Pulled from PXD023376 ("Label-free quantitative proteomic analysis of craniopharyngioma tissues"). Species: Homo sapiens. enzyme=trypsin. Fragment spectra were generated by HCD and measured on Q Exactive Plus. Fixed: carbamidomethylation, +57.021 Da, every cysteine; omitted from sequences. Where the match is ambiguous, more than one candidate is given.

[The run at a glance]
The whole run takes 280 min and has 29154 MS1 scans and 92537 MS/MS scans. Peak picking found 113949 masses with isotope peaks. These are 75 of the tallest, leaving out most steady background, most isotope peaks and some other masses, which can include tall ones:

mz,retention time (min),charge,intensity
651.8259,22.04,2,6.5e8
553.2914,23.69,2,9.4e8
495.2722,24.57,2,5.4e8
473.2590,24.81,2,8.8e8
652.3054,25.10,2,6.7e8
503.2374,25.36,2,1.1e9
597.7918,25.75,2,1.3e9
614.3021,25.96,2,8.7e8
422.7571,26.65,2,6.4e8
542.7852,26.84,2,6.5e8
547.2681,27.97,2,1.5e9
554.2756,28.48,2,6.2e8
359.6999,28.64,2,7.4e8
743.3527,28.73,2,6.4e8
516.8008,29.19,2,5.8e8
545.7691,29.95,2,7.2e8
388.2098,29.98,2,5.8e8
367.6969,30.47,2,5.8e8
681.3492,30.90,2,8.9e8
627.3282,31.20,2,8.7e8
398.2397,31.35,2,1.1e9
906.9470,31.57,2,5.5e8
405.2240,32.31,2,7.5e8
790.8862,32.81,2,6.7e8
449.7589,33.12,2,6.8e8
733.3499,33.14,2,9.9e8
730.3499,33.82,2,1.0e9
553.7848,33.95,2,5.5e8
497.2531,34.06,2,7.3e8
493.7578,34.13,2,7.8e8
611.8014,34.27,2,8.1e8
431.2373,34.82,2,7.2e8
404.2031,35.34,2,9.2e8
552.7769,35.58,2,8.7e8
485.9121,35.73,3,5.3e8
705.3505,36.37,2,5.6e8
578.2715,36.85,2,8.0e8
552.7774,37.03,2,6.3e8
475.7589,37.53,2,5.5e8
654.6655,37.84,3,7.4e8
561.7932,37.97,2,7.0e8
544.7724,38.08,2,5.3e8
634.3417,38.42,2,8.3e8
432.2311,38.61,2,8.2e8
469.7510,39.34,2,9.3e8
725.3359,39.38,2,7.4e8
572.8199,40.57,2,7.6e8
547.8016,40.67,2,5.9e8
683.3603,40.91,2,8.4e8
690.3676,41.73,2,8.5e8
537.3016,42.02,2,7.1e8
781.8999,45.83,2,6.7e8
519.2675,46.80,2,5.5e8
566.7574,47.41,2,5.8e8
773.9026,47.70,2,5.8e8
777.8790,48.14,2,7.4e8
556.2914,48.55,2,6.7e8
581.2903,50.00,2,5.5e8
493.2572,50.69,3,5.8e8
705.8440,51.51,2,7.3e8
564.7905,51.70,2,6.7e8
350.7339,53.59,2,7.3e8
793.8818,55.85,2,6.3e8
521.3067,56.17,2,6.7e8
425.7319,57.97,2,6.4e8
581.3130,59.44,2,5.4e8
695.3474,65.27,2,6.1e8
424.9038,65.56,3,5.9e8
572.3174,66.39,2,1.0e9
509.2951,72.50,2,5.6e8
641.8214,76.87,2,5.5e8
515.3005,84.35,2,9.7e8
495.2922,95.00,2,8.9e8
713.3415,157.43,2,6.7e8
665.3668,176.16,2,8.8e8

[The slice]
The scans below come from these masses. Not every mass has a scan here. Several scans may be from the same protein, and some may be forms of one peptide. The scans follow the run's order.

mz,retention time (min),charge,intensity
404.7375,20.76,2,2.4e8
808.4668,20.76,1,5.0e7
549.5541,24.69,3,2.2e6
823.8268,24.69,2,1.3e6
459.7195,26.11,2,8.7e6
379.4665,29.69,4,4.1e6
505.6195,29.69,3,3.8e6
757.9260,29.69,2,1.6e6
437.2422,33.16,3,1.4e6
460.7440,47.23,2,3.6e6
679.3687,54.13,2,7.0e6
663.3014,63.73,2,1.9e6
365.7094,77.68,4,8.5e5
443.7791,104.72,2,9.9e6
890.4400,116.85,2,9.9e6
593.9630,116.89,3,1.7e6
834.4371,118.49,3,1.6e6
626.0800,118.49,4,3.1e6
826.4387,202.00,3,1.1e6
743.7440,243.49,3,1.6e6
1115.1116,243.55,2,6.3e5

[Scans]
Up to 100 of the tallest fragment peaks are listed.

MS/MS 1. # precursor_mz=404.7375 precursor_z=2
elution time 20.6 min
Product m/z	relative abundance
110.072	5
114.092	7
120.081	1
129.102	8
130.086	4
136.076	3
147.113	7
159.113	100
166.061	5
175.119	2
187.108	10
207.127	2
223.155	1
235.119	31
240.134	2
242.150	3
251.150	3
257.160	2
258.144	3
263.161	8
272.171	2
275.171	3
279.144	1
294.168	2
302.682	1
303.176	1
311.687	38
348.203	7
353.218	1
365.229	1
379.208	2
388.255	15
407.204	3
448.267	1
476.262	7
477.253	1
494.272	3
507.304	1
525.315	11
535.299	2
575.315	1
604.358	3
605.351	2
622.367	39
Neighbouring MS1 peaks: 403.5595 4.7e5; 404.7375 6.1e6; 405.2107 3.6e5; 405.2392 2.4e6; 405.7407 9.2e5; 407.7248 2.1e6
Interpretation: SVPHLQK
Match confidence: almost certain
Lower-ranked matches: none close
From: Annexin A2 (ANXA2, P07355) (or a close relative)
Fragment annotation:
* 110.072 = imm(H)
* 129.102 = y1-H2O
* 130.086 = y1-NH3
* 147.113 = y1
* 159.113 = a2
* 187.108 = b2
* 223.155 = internal-HL-CO
* 235.119 = internal-PH
* 242.150 = internal-LQ
* 251.150 = internal-HL
* 257.160 = y2-H2O
* 258.144 = y2-NH3
* 263.161 = y4++
* 275.171 = y2
* 303.176 = y5-NH3++
* 311.687 = y5++
* 348.203 = internal-PHL
* 379.208 = internal-HLQ
* 388.255 = y3
* 476.262 = internal-PHLQ
* 507.304 = y4-H2O
* 525.315 = y4
* 622.367 = y5

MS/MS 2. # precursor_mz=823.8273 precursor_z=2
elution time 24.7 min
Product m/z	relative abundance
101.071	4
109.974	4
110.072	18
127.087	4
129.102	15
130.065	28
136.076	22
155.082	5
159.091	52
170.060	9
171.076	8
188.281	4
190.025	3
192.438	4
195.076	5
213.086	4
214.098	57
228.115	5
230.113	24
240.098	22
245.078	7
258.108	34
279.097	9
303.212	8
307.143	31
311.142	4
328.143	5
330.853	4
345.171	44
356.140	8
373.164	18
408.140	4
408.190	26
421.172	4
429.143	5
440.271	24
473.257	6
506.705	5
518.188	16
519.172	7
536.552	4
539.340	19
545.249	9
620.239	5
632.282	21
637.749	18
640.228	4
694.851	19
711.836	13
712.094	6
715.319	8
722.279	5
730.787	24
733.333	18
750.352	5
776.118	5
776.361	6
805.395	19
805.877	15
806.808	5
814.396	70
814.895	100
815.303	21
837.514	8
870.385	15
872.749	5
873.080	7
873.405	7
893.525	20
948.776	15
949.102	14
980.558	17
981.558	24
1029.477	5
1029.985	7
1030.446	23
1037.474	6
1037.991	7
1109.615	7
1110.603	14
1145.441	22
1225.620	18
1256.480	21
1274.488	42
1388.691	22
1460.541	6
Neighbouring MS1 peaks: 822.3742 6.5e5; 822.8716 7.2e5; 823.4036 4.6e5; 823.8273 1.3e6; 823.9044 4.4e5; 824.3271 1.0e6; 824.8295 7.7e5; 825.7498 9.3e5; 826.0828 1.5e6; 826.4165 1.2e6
Interpretation: WWEDCHTSHTCK
Match confidence: almost certain
Lower-ranked matches: none close
From: Folate receptor beta (FOLR2, P14207)
Fragment annotation:
* 110.072 = imm(H)
* 129.102 = y1-H2O
* 159.091 = imm(W)
* 307.143 = y2
* 345.171 = a2
* 373.164 = b2
* 408.190 = y3
* 506.705 = y8-H2O++
* 545.249 = y4
* 620.239 = b9++
* 632.282 = y5
* 637.749 = y10++
* 715.319 = y6-H2O
* 722.279 = y11-NH3++
* 730.787 = y11++
* 733.333 = y6
* 815.303 = precursor-NH3++
* 870.385 = y7
* 1145.441 = y9
* 1256.480 = y10-H2O
* 1274.488 = y10
Further peaks fit a co-eluting peptide: QEYDESGPSIVHRK/2 at m/z 822.90, with b2 258.108, y2 303.212, b3 421.172, y3 440.271, y4 539.340, y8 893.525, y9 980.558

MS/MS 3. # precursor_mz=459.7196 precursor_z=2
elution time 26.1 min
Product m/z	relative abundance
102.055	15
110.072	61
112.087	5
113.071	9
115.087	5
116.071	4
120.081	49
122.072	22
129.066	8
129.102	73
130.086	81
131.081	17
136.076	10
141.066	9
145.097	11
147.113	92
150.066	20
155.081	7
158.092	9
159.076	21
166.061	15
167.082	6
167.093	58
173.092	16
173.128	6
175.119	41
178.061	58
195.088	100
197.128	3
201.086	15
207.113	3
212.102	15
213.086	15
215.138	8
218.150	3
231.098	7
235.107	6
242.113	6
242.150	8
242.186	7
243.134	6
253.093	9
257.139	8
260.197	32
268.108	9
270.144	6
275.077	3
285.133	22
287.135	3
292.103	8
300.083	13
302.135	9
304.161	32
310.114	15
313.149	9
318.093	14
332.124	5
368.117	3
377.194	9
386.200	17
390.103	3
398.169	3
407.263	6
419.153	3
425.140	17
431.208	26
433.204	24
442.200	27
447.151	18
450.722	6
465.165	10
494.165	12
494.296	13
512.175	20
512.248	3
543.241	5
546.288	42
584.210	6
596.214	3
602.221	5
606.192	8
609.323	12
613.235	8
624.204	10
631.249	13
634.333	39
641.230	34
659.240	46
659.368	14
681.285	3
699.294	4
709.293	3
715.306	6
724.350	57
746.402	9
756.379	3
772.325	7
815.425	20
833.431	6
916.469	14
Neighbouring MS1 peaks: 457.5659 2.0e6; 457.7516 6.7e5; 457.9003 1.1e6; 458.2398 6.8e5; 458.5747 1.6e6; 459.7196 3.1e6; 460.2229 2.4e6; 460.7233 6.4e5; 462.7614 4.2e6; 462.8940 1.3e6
Interpretation: GHDDSFLK
Match confidence: almost certain
Lower-ranked matches: none close
From: Alpha-2-macroglobulin-like protein 1 (A2ML1, A8K2U0)
Fragment annotation:
* 110.072 = imm(H)
* 120.081 = imm(F)
* 129.102 = y1-H2O
* 130.086 = y1-NH3
* 147.113 = y1
* 167.093 = a2
* 195.088 = b2
* 207.113 = internal-SF-CO
* 235.107 = internal-SF
* 242.186 = y2-H2O
* 253.093 = internal-HD
* 260.197 = y2
* 292.103 = b3-H2O
* 300.083 = internal-DDS-H2O
* 310.114 = b3
* 318.093 = internal-DDS
* 368.117 = internal-HDD
* 407.263 = y3
* 425.140 = b4
* 431.208 = y7++
* 494.165 = b5-H2O
* 494.296 = y4
* 512.175 = b5
* 609.323 = y5
* 631.249 = a6
* 641.230 = b6-H2O
* 659.240 = b6
* 724.350 = y6
* 772.325 = b7

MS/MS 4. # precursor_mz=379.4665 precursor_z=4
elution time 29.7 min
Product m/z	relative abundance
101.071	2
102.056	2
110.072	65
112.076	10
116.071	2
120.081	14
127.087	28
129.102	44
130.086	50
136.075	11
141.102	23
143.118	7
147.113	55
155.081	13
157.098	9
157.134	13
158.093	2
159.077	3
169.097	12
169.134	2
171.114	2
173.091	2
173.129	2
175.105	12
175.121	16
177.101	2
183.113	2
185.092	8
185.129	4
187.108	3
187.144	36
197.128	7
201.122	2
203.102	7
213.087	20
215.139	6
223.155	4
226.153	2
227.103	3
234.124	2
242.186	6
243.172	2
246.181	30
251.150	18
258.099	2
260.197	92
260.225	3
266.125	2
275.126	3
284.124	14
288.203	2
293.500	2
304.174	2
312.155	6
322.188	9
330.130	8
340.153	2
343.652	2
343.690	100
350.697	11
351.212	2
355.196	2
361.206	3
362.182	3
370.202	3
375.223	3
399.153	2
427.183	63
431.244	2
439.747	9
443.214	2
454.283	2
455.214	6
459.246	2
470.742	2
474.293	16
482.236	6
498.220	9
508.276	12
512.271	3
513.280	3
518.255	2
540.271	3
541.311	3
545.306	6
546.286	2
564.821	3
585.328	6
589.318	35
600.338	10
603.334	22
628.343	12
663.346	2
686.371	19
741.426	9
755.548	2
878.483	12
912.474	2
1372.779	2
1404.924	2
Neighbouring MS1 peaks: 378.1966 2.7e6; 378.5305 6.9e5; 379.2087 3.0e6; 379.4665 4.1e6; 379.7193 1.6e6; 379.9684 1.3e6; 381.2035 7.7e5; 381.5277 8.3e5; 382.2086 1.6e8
Interpretation: TTLALHHLSSGHLK
Match confidence: almost certain
Lower-ranked matches: none close
From: ER membrane protein complex subunit 1 (EMC1, Q8N766)
Fragment annotation:
* 110.072 = imm(H)
* 129.102 = y1-H2O
* 130.086 = y1-NH3
* 147.113 = y1
* 175.105 = a2
* 185.092 = b2-H2O
* 203.102 = b2
* 242.186 = y2-H2O
* 243.172 = y2-NH3
* 260.197 = y2
* 293.500 = y8+++
* 322.188 = internal-ALH
* 439.747 = y8++
* 454.283 = y4
* 459.246 = internal-ALHH
* 508.276 = y9++
* 541.311 = y5
* 564.821 = y10++
* 600.338 = y11++
* 628.343 = y6
* 741.426 = y7
* 878.483 = y8

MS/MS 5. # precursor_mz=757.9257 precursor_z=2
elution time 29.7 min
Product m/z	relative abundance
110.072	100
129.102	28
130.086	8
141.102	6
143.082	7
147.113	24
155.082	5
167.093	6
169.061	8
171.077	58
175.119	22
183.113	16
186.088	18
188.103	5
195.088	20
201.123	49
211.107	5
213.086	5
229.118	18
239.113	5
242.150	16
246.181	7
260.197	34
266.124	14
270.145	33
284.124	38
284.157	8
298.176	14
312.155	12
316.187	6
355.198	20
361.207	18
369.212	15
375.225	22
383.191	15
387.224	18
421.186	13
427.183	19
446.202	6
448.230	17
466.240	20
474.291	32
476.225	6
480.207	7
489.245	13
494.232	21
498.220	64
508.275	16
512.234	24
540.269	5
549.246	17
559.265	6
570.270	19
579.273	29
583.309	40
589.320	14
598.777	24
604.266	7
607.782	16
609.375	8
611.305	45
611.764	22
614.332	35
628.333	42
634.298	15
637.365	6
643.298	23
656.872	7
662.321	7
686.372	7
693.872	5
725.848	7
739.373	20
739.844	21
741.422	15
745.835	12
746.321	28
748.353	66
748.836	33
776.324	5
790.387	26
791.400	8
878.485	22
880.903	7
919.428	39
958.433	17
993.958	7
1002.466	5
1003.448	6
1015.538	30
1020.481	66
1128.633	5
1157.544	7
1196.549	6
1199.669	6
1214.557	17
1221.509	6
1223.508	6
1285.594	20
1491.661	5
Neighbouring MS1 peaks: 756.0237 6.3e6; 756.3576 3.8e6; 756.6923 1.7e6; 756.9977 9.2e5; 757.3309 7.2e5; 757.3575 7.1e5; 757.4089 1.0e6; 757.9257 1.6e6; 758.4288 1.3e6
The same neutral mass as scan 4, at another charge and at about the same time. Shared peaks include scan 4's y1, y2, y6, y7, y8 and y9++.
Interpretation: TTLALHHLSSGHLK
Match confidence: almost certain
Lower-ranked matches: none close
From: ER membrane protein complex subunit 1 (EMC1, Q8N766)
Fragment annotation:
* 110.072 = imm(H)
* 129.102 = y1-H2O
* 130.086 = y1-NH3
* 147.113 = y1
* 260.197 = y2
* 298.176 = b3-H2O
* 316.187 = b3
* 369.212 = b4-H2O
* 387.224 = b4
* 508.275 = y9++
* 609.375 = a6
* 611.305 = y6-NH3
* 628.333 = y6
* 637.365 = b6
* 656.872 = y12++
* 741.422 = y7
* 878.485 = y8
* 1015.538 = y9
* 1128.633 = y10
* 1199.669 = y11

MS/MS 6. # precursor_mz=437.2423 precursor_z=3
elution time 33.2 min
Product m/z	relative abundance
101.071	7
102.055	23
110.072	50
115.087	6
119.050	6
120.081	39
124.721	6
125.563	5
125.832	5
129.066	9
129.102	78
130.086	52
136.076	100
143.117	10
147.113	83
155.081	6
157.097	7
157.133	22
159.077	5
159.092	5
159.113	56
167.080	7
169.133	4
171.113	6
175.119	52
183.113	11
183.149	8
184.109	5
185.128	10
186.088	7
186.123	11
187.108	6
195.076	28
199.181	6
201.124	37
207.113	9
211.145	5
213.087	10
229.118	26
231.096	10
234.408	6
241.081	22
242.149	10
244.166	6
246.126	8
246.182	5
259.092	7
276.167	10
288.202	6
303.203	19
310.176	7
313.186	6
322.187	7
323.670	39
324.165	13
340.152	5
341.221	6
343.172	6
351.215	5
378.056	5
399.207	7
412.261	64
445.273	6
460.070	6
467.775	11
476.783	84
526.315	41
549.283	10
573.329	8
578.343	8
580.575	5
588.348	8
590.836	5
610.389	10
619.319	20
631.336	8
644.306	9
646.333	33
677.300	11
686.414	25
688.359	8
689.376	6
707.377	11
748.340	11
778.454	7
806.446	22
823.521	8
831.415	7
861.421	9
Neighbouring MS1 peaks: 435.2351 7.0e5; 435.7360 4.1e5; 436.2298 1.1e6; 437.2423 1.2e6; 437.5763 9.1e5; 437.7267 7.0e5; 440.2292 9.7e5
Interpretation: EEVEGRPPIGVK
Match confidence: almost certain
Lower-ranked matches: none close
From: AP-1 complex subunit mu-2 (AP1M2, Q9Y6Q5)
Fragment annotation:
* 102.055 = a1
* 129.102 = y1-H2O
* 130.086 = y1-NH3
* 147.113 = y1
* 231.096 = a2
* 241.081 = b2-H2O
* 246.182 = y2
* 259.092 = b2
* 303.203 = y3
* 340.152 = b3-H2O
* 343.172 = internal-EGR
* 351.215 = y10+++
* 412.261 = y8++
* 467.775 = y9-H2O++
* 476.783 = y9++
* 526.315 = y10++
* 590.836 = y11++
* 610.389 = y6
* 823.521 = y8

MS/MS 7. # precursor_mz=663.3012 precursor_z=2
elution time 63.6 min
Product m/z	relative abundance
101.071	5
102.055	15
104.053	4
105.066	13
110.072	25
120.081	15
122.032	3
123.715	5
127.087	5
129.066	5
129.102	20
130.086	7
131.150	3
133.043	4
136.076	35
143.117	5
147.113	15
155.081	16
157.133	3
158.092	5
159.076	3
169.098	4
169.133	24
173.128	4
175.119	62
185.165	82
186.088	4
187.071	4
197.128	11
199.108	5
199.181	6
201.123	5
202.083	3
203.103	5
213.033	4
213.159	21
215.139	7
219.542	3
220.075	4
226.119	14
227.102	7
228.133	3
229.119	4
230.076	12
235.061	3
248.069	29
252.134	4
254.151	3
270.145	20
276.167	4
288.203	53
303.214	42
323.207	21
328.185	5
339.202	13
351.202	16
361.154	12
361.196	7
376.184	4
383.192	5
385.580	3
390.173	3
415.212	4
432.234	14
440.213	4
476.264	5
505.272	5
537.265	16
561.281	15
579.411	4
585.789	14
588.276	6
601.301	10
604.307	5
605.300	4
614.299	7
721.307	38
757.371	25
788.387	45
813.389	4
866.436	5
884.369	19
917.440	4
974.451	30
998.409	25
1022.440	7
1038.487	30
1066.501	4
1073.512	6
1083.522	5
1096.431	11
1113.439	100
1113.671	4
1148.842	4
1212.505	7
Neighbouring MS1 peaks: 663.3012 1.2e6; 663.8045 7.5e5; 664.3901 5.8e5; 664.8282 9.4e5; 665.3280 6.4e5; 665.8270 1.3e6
Interpretation: LVDNYCEAWR
Match confidence: almost certain
Lower-ranked matches: none close
From: Collagen alpha-1(XV) chain (COL15A1, P39059)
Fragment annotation:
* 102.055 = imm(E)
* 133.043 = imm(C(cam))
* 136.076 = imm(Y)
* 158.092 = y1-NH3
* 175.119 = y1
* 185.165 = a2
* 213.159 = b2
* 328.185 = b3
* 361.154 = y5++
* 361.196 = y2
* 415.212 = y3-NH3
* 432.234 = y3
* 561.281 = y4
* 605.300 = b5
* 721.307 = y5
* 884.369 = y6
* 998.409 = y7
* 1113.439 = y8
* 1212.505 = y9

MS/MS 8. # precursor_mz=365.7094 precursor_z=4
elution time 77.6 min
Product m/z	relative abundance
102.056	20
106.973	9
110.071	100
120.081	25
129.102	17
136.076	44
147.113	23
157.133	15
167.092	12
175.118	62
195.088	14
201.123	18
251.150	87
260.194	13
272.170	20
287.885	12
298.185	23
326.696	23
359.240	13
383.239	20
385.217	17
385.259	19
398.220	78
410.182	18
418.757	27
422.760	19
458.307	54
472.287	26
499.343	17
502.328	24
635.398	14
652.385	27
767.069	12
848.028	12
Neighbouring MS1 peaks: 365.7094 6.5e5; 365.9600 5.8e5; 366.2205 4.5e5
Interpretation: IHFPEALGHVALR
Match confidence: almost certain
Lower-ranked matches: none close
From: Membrane-associated phosphatidylinositol transfer protein 1 (PITPNM1, O00562)
Fragment annotation:
* 102.056 = imm(E)
* 110.071 = imm(H)
* 120.081 = imm(F)
* 167.092 = internal-GH-CO
* 175.118 = y1
* 195.088 = internal-GH
* 251.150 = b2
* 298.185 = y5++
* 326.696 = y6++
* 359.240 = y3
* 383.239 = y7++
* 398.220 = b3
* 418.757 = y8++
* 458.307 = y4
* 652.385 = y6

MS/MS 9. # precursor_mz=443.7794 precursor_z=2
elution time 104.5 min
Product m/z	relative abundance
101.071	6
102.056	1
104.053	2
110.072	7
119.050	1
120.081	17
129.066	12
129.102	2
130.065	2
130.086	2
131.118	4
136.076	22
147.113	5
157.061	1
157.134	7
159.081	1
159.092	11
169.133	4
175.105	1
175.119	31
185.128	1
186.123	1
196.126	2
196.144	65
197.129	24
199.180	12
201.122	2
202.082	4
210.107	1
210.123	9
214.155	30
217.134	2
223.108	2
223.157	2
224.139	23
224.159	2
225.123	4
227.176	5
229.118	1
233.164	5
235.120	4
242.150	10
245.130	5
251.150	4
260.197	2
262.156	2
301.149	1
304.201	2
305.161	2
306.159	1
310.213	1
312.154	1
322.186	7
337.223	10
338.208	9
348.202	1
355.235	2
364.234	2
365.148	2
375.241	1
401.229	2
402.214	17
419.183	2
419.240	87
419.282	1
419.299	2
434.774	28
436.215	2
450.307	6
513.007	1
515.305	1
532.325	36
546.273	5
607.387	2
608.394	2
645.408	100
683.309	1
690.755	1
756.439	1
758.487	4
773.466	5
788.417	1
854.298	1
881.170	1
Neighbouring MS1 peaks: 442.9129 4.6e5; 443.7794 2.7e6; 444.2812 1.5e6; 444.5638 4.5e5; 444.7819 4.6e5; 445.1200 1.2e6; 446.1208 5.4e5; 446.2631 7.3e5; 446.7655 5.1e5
Interpretation: QILLPFR
Match confidence: almost certain
Lower-ranked matches: none close
From: 2-oxoglutarate dehydrogenase complex component E1 (OGDH, Q02218) (or a close relative)
Fragment annotation:
* 101.071 = a1
* 120.081 = imm(F)
* 175.119 = y1
* 199.180 = internal-IL-CO
* 214.155 = a2
* 217.134 = internal-PF-CO
* 224.139 = b2-H2O
* 225.123 = b2-NH3
* 227.176 = internal-IL
* 242.150 = b2
* 245.130 = internal-PF
* 305.161 = y2-NH3
* 322.186 = y2
* 337.223 = b3-H2O
* 338.208 = b3-NH3
* 355.235 = b3
* 401.229 = y3-H2O
* 402.214 = y3-NH3
* 419.240 = y3
* 434.774 = precursor-H2O++
* 450.307 = b4-H2O
* 532.325 = y4
* 645.408 = y5
* 758.487 = y6

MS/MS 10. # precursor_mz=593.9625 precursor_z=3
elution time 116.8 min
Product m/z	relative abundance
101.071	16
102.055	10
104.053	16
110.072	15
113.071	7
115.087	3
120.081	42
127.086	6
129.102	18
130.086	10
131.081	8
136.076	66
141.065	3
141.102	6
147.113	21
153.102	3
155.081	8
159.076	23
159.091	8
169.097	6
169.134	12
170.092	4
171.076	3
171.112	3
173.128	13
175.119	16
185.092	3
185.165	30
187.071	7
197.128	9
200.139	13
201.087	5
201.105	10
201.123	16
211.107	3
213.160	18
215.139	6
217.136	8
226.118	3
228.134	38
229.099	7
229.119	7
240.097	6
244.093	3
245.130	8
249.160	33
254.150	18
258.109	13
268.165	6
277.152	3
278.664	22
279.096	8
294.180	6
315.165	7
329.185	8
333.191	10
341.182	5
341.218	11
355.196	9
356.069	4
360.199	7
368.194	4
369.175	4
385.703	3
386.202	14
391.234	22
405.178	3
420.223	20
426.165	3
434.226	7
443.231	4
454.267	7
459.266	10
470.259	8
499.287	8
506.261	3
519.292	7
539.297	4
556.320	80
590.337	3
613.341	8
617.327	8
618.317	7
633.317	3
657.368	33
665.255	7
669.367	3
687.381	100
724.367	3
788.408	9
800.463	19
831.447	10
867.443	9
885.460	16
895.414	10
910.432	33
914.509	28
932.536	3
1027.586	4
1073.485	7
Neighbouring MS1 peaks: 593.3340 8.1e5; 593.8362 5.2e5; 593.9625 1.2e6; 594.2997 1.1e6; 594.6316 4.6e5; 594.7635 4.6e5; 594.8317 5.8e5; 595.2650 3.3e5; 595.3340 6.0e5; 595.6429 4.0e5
Interpretation: IVQEFYDPMTPVNAR
Match confidence: almost certain
Lower-ranked matches: none close
From: Claudin-1 (CLDN1, O95832)
Fragment annotation:
* 101.071 = imm(Q)
* 102.055 = imm(E)
* 104.053 = imm(M)
* 120.081 = imm(F)
* 136.076 = imm(Y)
* 175.119 = y1
* 185.165 = a2
* 213.160 = b2
* 278.664 = y5++
* 329.185 = y6++
* 341.218 = b3
* 360.199 = y3
* 385.703 = y7-H2O++
* 405.178 = internal-QEF
* 426.165 = internal-FYD
* 434.226 = y8-H2O++
* 443.231 = y8++
* 459.266 = y4
* 470.259 = b4
* 539.297 = y5-NH3
* 556.320 = y5
* 617.327 = b5
* 657.368 = y6
* 788.408 = y7
* 867.443 = y8-H2O
* 885.460 = y8
* 895.414 = b7

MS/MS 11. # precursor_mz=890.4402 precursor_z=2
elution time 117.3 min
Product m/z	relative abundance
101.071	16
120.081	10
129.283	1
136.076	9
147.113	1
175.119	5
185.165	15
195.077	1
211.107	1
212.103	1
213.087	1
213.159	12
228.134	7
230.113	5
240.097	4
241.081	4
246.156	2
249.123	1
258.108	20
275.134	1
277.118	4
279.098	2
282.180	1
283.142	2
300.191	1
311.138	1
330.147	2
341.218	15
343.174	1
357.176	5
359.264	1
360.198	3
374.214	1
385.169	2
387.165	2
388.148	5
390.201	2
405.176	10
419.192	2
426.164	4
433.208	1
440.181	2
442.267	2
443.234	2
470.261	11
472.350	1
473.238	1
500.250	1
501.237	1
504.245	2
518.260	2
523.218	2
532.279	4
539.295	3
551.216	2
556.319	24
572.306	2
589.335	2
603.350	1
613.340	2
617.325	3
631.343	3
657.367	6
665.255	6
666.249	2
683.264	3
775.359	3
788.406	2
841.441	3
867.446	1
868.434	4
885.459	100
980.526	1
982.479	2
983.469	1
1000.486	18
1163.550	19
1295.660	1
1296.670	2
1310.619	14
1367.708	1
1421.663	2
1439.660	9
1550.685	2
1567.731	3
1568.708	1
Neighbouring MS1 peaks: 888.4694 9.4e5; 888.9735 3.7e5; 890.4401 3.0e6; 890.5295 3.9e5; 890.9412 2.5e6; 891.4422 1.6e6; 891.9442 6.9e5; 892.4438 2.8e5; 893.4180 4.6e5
The same neutral mass as scan 10, in a different charge state and at about the same time. Shared peaks include that scan's b5, y1, y3, y5, y6, y7, y8 and y8++.
Interpretation: IVQEFYDPMTPVNAR
Match confidence: almost certain
Lower-ranked matches: none close
From: Claudin-1 (CLDN1, O95832)
Fragment annotation:
* 101.071 = imm(Q)
* 120.081 = imm(F)
* 136.076 = imm(Y)
* 175.119 = y1
* 185.165 = a2
* 213.087 = internal-DP
* 213.159 = b2
* 228.134 = internal-VQ
* 230.113 = internal-QE-CO
* 240.097 = internal-QE-H2O
* 246.156 = y2
* 249.123 = internal-EF-CO
* 258.108 = internal-QE
* 277.118 = internal-EF
* 279.098 = internal-YD
* 283.142 = internal-FY-CO
* 311.138 = internal-FY
* 330.147 = internal-PMT
* 341.218 = b3
* 343.174 = y3-NH3
* 357.176 = internal-VQE
* 360.198 = y3
* 387.165 = internal-QEF-H2O
* 405.176 = internal-QEF
* 426.164 = internal-FYD
* 440.181 = internal-EFY
* 442.267 = a4
* 443.234 = y8++
* 470.261 = b4
* 504.245 = internal-VQEF
* 523.218 = internal-FYDP
* 539.295 = y5-NH3
* 556.319 = y5
* 589.335 = a5
* 617.325 = b5
* 657.367 = y6
* 775.359 = y13-H2O++
* 788.406 = y7
* 867.446 = y8-H2O
* 868.434 = y8-NH3
* 885.459 = y8
* 982.479 = y9-H2O
* 983.469 = y9-NH3
* 1000.486 = y9
* 1163.550 = y10
* 1310.619 = y11
* 1439.660 = y12
* 1550.685 = y13-NH3
* 1567.731 = y13

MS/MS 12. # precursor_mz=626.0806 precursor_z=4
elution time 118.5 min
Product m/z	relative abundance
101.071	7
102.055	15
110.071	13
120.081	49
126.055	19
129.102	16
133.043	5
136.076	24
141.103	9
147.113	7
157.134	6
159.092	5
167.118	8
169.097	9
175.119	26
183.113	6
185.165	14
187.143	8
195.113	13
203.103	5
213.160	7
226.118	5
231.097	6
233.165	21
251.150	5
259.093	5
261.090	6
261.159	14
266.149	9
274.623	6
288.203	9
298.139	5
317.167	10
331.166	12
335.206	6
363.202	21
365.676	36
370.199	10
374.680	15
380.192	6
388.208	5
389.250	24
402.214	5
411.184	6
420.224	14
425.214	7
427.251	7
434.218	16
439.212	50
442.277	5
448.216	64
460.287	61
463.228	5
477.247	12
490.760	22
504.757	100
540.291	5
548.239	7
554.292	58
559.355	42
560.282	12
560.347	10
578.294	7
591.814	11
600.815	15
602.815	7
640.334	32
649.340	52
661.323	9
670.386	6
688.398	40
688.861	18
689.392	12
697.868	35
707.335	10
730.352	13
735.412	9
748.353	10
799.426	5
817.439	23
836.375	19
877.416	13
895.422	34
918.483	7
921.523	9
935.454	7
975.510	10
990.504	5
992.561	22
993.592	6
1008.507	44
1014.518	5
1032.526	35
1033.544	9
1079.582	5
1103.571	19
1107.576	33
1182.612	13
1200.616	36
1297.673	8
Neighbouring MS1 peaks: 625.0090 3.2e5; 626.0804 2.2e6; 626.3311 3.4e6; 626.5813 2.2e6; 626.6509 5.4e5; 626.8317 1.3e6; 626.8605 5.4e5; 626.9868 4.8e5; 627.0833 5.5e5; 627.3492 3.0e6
Interpretation: HLHCISFLVPPPAGGTEEVATIR
Match confidence: almost certain
Lower-ranked matches: none close
From: Alpha-2-macroglobulin-like protein 1 (A2ML1, A8K2U0)
Fragment annotation:
* 102.055 = imm(E)
* 110.071 = imm(H)
* 120.081 = imm(F)
* 133.043 = imm(C(cam))
* 141.103 = internal-PA-CO
* 167.118 = internal-PP-CO
* 169.097 = internal-PA
* 175.119 = y1
* 185.165 = internal-LV-CO
* 195.113 = internal-PP
* 203.103 = internal-TE-CO
* 213.160 = internal-LV
* 226.118 = internal-PAG
* 231.097 = internal-TE
* 233.165 = internal-FL-CO
* 251.150 = b2
* 259.093 = internal-EE
* 261.159 = internal-FL
* 266.149 = internal-PPA
* 274.623 = b4++
* 288.203 = y2
* 331.166 = b5++
* 363.202 = internal-PPPA
* 365.676 = b6-H2O++
* 370.199 = b3-H2O
* 374.680 = b6++
* 380.192 = internal-PPAGG
* 388.208 = b3
* 389.250 = y3
* 402.214 = b10+++
* 411.184 = internal-LHC
* 420.224 = internal-PPPAG
* 439.212 = b7-H2O++
* 442.277 = y4-H2O
* 448.216 = b7++
* 460.287 = y4
* 477.247 = internal-PPPAGG
* 504.757 = b8++
* 548.239 = b4
* 554.292 = b9++
* 559.355 = y5
* 591.814 = y12-H2O++
* 600.815 = y12++
* 602.815 = b10++
* 640.334 = y13-H2O++
* 649.340 = y13++
* 661.323 = b5
* 670.386 = y6-H2O
* 688.398 = y6
* 688.861 = y14-H2O++
* 697.868 = y14++
* 748.353 = b6
* 799.426 = y7-H2O
* 817.439 = y7
* 877.416 = b7-H2O
* 895.422 = b7
* 918.483 = y8
* 975.510 = y9
* 990.504 = b8-H2O
* 1008.507 = b8
* 1014.518 = y10-H2O
* 1032.526 = y10
* 1079.582 = a9
* 1103.571 = y11
* 1107.576 = b9
* 1182.612 = y22++
* 1200.616 = y12
* 1297.673 = y13

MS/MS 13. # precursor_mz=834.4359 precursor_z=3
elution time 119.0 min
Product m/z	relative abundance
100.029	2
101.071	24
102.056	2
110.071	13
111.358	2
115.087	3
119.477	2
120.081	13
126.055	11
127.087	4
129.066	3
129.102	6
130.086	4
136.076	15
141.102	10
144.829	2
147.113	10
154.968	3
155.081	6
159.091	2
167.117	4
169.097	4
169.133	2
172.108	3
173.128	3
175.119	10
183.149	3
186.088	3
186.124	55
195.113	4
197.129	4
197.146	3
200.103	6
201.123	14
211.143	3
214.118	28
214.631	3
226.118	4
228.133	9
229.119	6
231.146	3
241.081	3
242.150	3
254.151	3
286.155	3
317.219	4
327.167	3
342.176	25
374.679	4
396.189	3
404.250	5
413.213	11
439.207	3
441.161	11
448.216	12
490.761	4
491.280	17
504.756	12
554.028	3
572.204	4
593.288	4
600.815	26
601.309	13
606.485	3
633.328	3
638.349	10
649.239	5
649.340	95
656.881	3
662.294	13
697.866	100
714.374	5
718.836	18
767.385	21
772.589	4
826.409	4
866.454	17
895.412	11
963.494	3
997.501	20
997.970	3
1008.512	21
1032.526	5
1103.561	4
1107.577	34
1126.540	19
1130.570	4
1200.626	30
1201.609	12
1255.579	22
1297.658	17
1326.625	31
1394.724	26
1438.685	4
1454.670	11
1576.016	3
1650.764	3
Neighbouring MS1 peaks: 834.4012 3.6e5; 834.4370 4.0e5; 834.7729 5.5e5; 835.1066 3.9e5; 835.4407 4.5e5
The same neutral mass as scan 12, in a different charge state. Recurring here: that scan's y1, y10, y11, y12, y12++, y13, y13++ and y14++.
Interpretation: HLHCISFLVPPPAGGTEEVATIR
Match confidence: highly likely
Lower-ranked matches: none close
From: Alpha-2-macroglobulin-like protein 1 (A2ML1, A8K2U0)
Fragment annotation:
* 101.071 = internal-AG-CO
* 102.056 = imm(E)
* 110.071 = imm(H)
* 120.081 = imm(F)
* 129.066 = internal-AG
* 141.102 = internal-PA-CO
* 167.117 = internal-PP-CO
* 169.097 = internal-PA
* 169.133 = internal-VP-CO
* 173.128 = internal-IS-CO
* 175.119 = y1
* 186.088 = internal-AGG
* 186.124 = y3-H2O++
* 195.113 = internal-PP
* 197.129 = internal-VP
* 201.123 = internal-IS
* 226.118 = internal-PAG
* 229.119 = internal-EV
* 374.679 = b6++
* 439.207 = b7-H2O++
* 448.216 = b7++
* 504.756 = b8++
* 600.815 = y12++
* 649.340 = y13++
* 697.866 = y14++
* 895.412 = b7
* 1008.512 = b8
* 1032.526 = y10
* 1103.561 = y11
* 1107.577 = b9
* 1200.626 = y12
* 1297.658 = y13
* 1394.724 = y14

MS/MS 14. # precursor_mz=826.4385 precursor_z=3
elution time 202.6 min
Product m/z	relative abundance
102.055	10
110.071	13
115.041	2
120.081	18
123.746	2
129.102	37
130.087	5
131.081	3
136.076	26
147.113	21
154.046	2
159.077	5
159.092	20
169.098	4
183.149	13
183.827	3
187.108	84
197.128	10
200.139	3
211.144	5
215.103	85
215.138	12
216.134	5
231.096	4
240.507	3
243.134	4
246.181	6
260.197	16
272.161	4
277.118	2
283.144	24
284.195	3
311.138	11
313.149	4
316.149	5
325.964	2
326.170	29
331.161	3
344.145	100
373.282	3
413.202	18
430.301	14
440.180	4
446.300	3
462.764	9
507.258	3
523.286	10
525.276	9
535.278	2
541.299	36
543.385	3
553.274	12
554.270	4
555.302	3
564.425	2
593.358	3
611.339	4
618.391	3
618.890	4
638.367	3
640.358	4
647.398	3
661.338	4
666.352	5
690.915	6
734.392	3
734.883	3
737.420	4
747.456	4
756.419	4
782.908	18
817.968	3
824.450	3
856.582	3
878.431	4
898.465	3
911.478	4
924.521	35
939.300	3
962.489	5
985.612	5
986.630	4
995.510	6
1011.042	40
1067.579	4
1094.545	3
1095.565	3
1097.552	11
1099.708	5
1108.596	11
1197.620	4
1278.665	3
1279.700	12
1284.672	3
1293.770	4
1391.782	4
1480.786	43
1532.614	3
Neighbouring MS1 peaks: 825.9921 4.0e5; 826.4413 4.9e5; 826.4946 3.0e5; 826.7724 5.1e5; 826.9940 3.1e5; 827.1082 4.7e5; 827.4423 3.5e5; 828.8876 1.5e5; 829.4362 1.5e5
Interpretation: DVEIPLDSKPVSSWPAYFSIVK
Match confidence: almost certain
Lower-ranked matches: none close
From: Laminin subunit alpha-4 (LAMA4, Q16363)
Fragment annotation:
* 102.055 = imm(E)
* 120.081 = imm(F)
* 129.102 = y1-H2O
* 130.087 = y1-NH3
* 136.076 = imm(Y)
* 147.113 = y1
* 159.092 = imm(W)
* 169.098 = internal-PA
* 183.149 = internal-IP-CO
* 187.108 = a2
* 197.128 = internal-PV
* 211.144 = internal-IP
* 215.103 = b2
* 215.138 = y4-NH3++
* 216.134 = internal-SK
* 243.134 = internal-EI
* 246.181 = y2
* 283.144 = internal-YF-CO
* 311.138 = internal-YF
* 313.149 = internal-DSK-H2O
* 316.149 = a3
* 326.170 = internal-PLD
* 331.161 = internal-DSK
* 344.145 = b3
* 413.202 = internal-PLDS
* 446.300 = y4
* 462.764 = y8++
* 541.299 = internal-PLDSK
* 593.358 = y5
* 756.419 = y6
* 924.521 = y8
* 1011.042 = y18++
* 1067.579 = y19++
* 1197.620 = y10
* 1284.672 = y11
* 1480.786 = y13
Further peaks fit a co-eluting peptide: SALSGHLETVILGLLK/2 at m/z 825.99, with b2 159.077, y2 260.197, b3 272.161, y3 373.282, y4 430.301, y5 543.385, b6 553.274, y8 856.582, b10 995.510, b11 1108.596, b14 1391.782

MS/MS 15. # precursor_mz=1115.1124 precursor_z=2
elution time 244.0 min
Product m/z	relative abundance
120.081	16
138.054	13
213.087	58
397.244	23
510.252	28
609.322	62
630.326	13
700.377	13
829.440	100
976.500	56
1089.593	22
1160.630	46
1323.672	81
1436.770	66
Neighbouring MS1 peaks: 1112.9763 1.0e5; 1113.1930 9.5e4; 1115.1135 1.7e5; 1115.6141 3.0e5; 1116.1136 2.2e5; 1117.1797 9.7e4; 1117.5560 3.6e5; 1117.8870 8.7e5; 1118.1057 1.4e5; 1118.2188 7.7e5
Interpretation: LAPDPSLVIYAIFPSGGVVADK
Match confidence: highly likely
Lower-ranked matches: none close
From: Alpha-2-macroglobulin-like protein 1 (A2ML1, A8K2U0)
Fragment annotation:
* 120.081 = imm(F)
* 213.087 = internal-PD
* 397.244 = internal-PSLV
* 510.252 = internal-PDPSL
* 609.322 = internal-PDPSLV
* 829.440 = y9
* 976.500 = y10
* 1089.593 = y11
* 1160.630 = y12
* 1323.672 = y13
* 1436.770 = y14

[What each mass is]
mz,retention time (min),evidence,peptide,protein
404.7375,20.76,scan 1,SVPHLQK,ANXA2 (or a close relative)
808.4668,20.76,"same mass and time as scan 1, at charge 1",SVPHLQK,ANXA2 (or a close relative)
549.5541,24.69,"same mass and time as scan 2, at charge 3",WWEDCHTSHTCK,FOLR2
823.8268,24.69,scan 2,WWEDCHTSHTCK,FOLR2
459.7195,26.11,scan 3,GHDDSFLK,A2ML1
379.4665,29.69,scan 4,TTLALHHLSSGHLK,EMC1
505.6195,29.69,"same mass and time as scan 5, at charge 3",TTLALHHLSSGHLK,EMC1
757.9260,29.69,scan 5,TTLALHHLSSGHLK,EMC1
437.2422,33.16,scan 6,EEVEGRPPIGVK,AP1M2
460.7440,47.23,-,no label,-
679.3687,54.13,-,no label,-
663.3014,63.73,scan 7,LVDNYCEAWR,COL15A1
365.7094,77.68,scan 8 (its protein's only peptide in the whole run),IHFPEALGHVALR,PITPNM1 (rests on one peptide)
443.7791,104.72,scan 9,QILLPFR,OGDH (or a close relative)
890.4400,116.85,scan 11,IVQEFYDPMTPVNAR,CLDN1
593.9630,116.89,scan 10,IVQEFYDPMTPVNAR,CLDN1
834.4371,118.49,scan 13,HLHCISFLVPPPAGGTEEVATIR,A2ML1
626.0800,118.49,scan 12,HLHCISFLVPPPAGGTEEVATIR,A2ML1
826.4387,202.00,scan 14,DVEIPLDSKPVSSWPAYFSIVK,LAMA4
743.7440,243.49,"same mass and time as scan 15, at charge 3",LAPDPSLVIYAIFPSGGVVADK,A2ML1
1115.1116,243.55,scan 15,LAPDPSLVIYAIFPSGGVVADK,A2ML1

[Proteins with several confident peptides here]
- Scans 3, 12, 13 and 15: 3 peptides of Alpha-2-macroglobulin-like protein 1 (A2ML1, A8K2U0). These scans cover residues 75-97, 365-372 and 528-549 of its 1454 residues.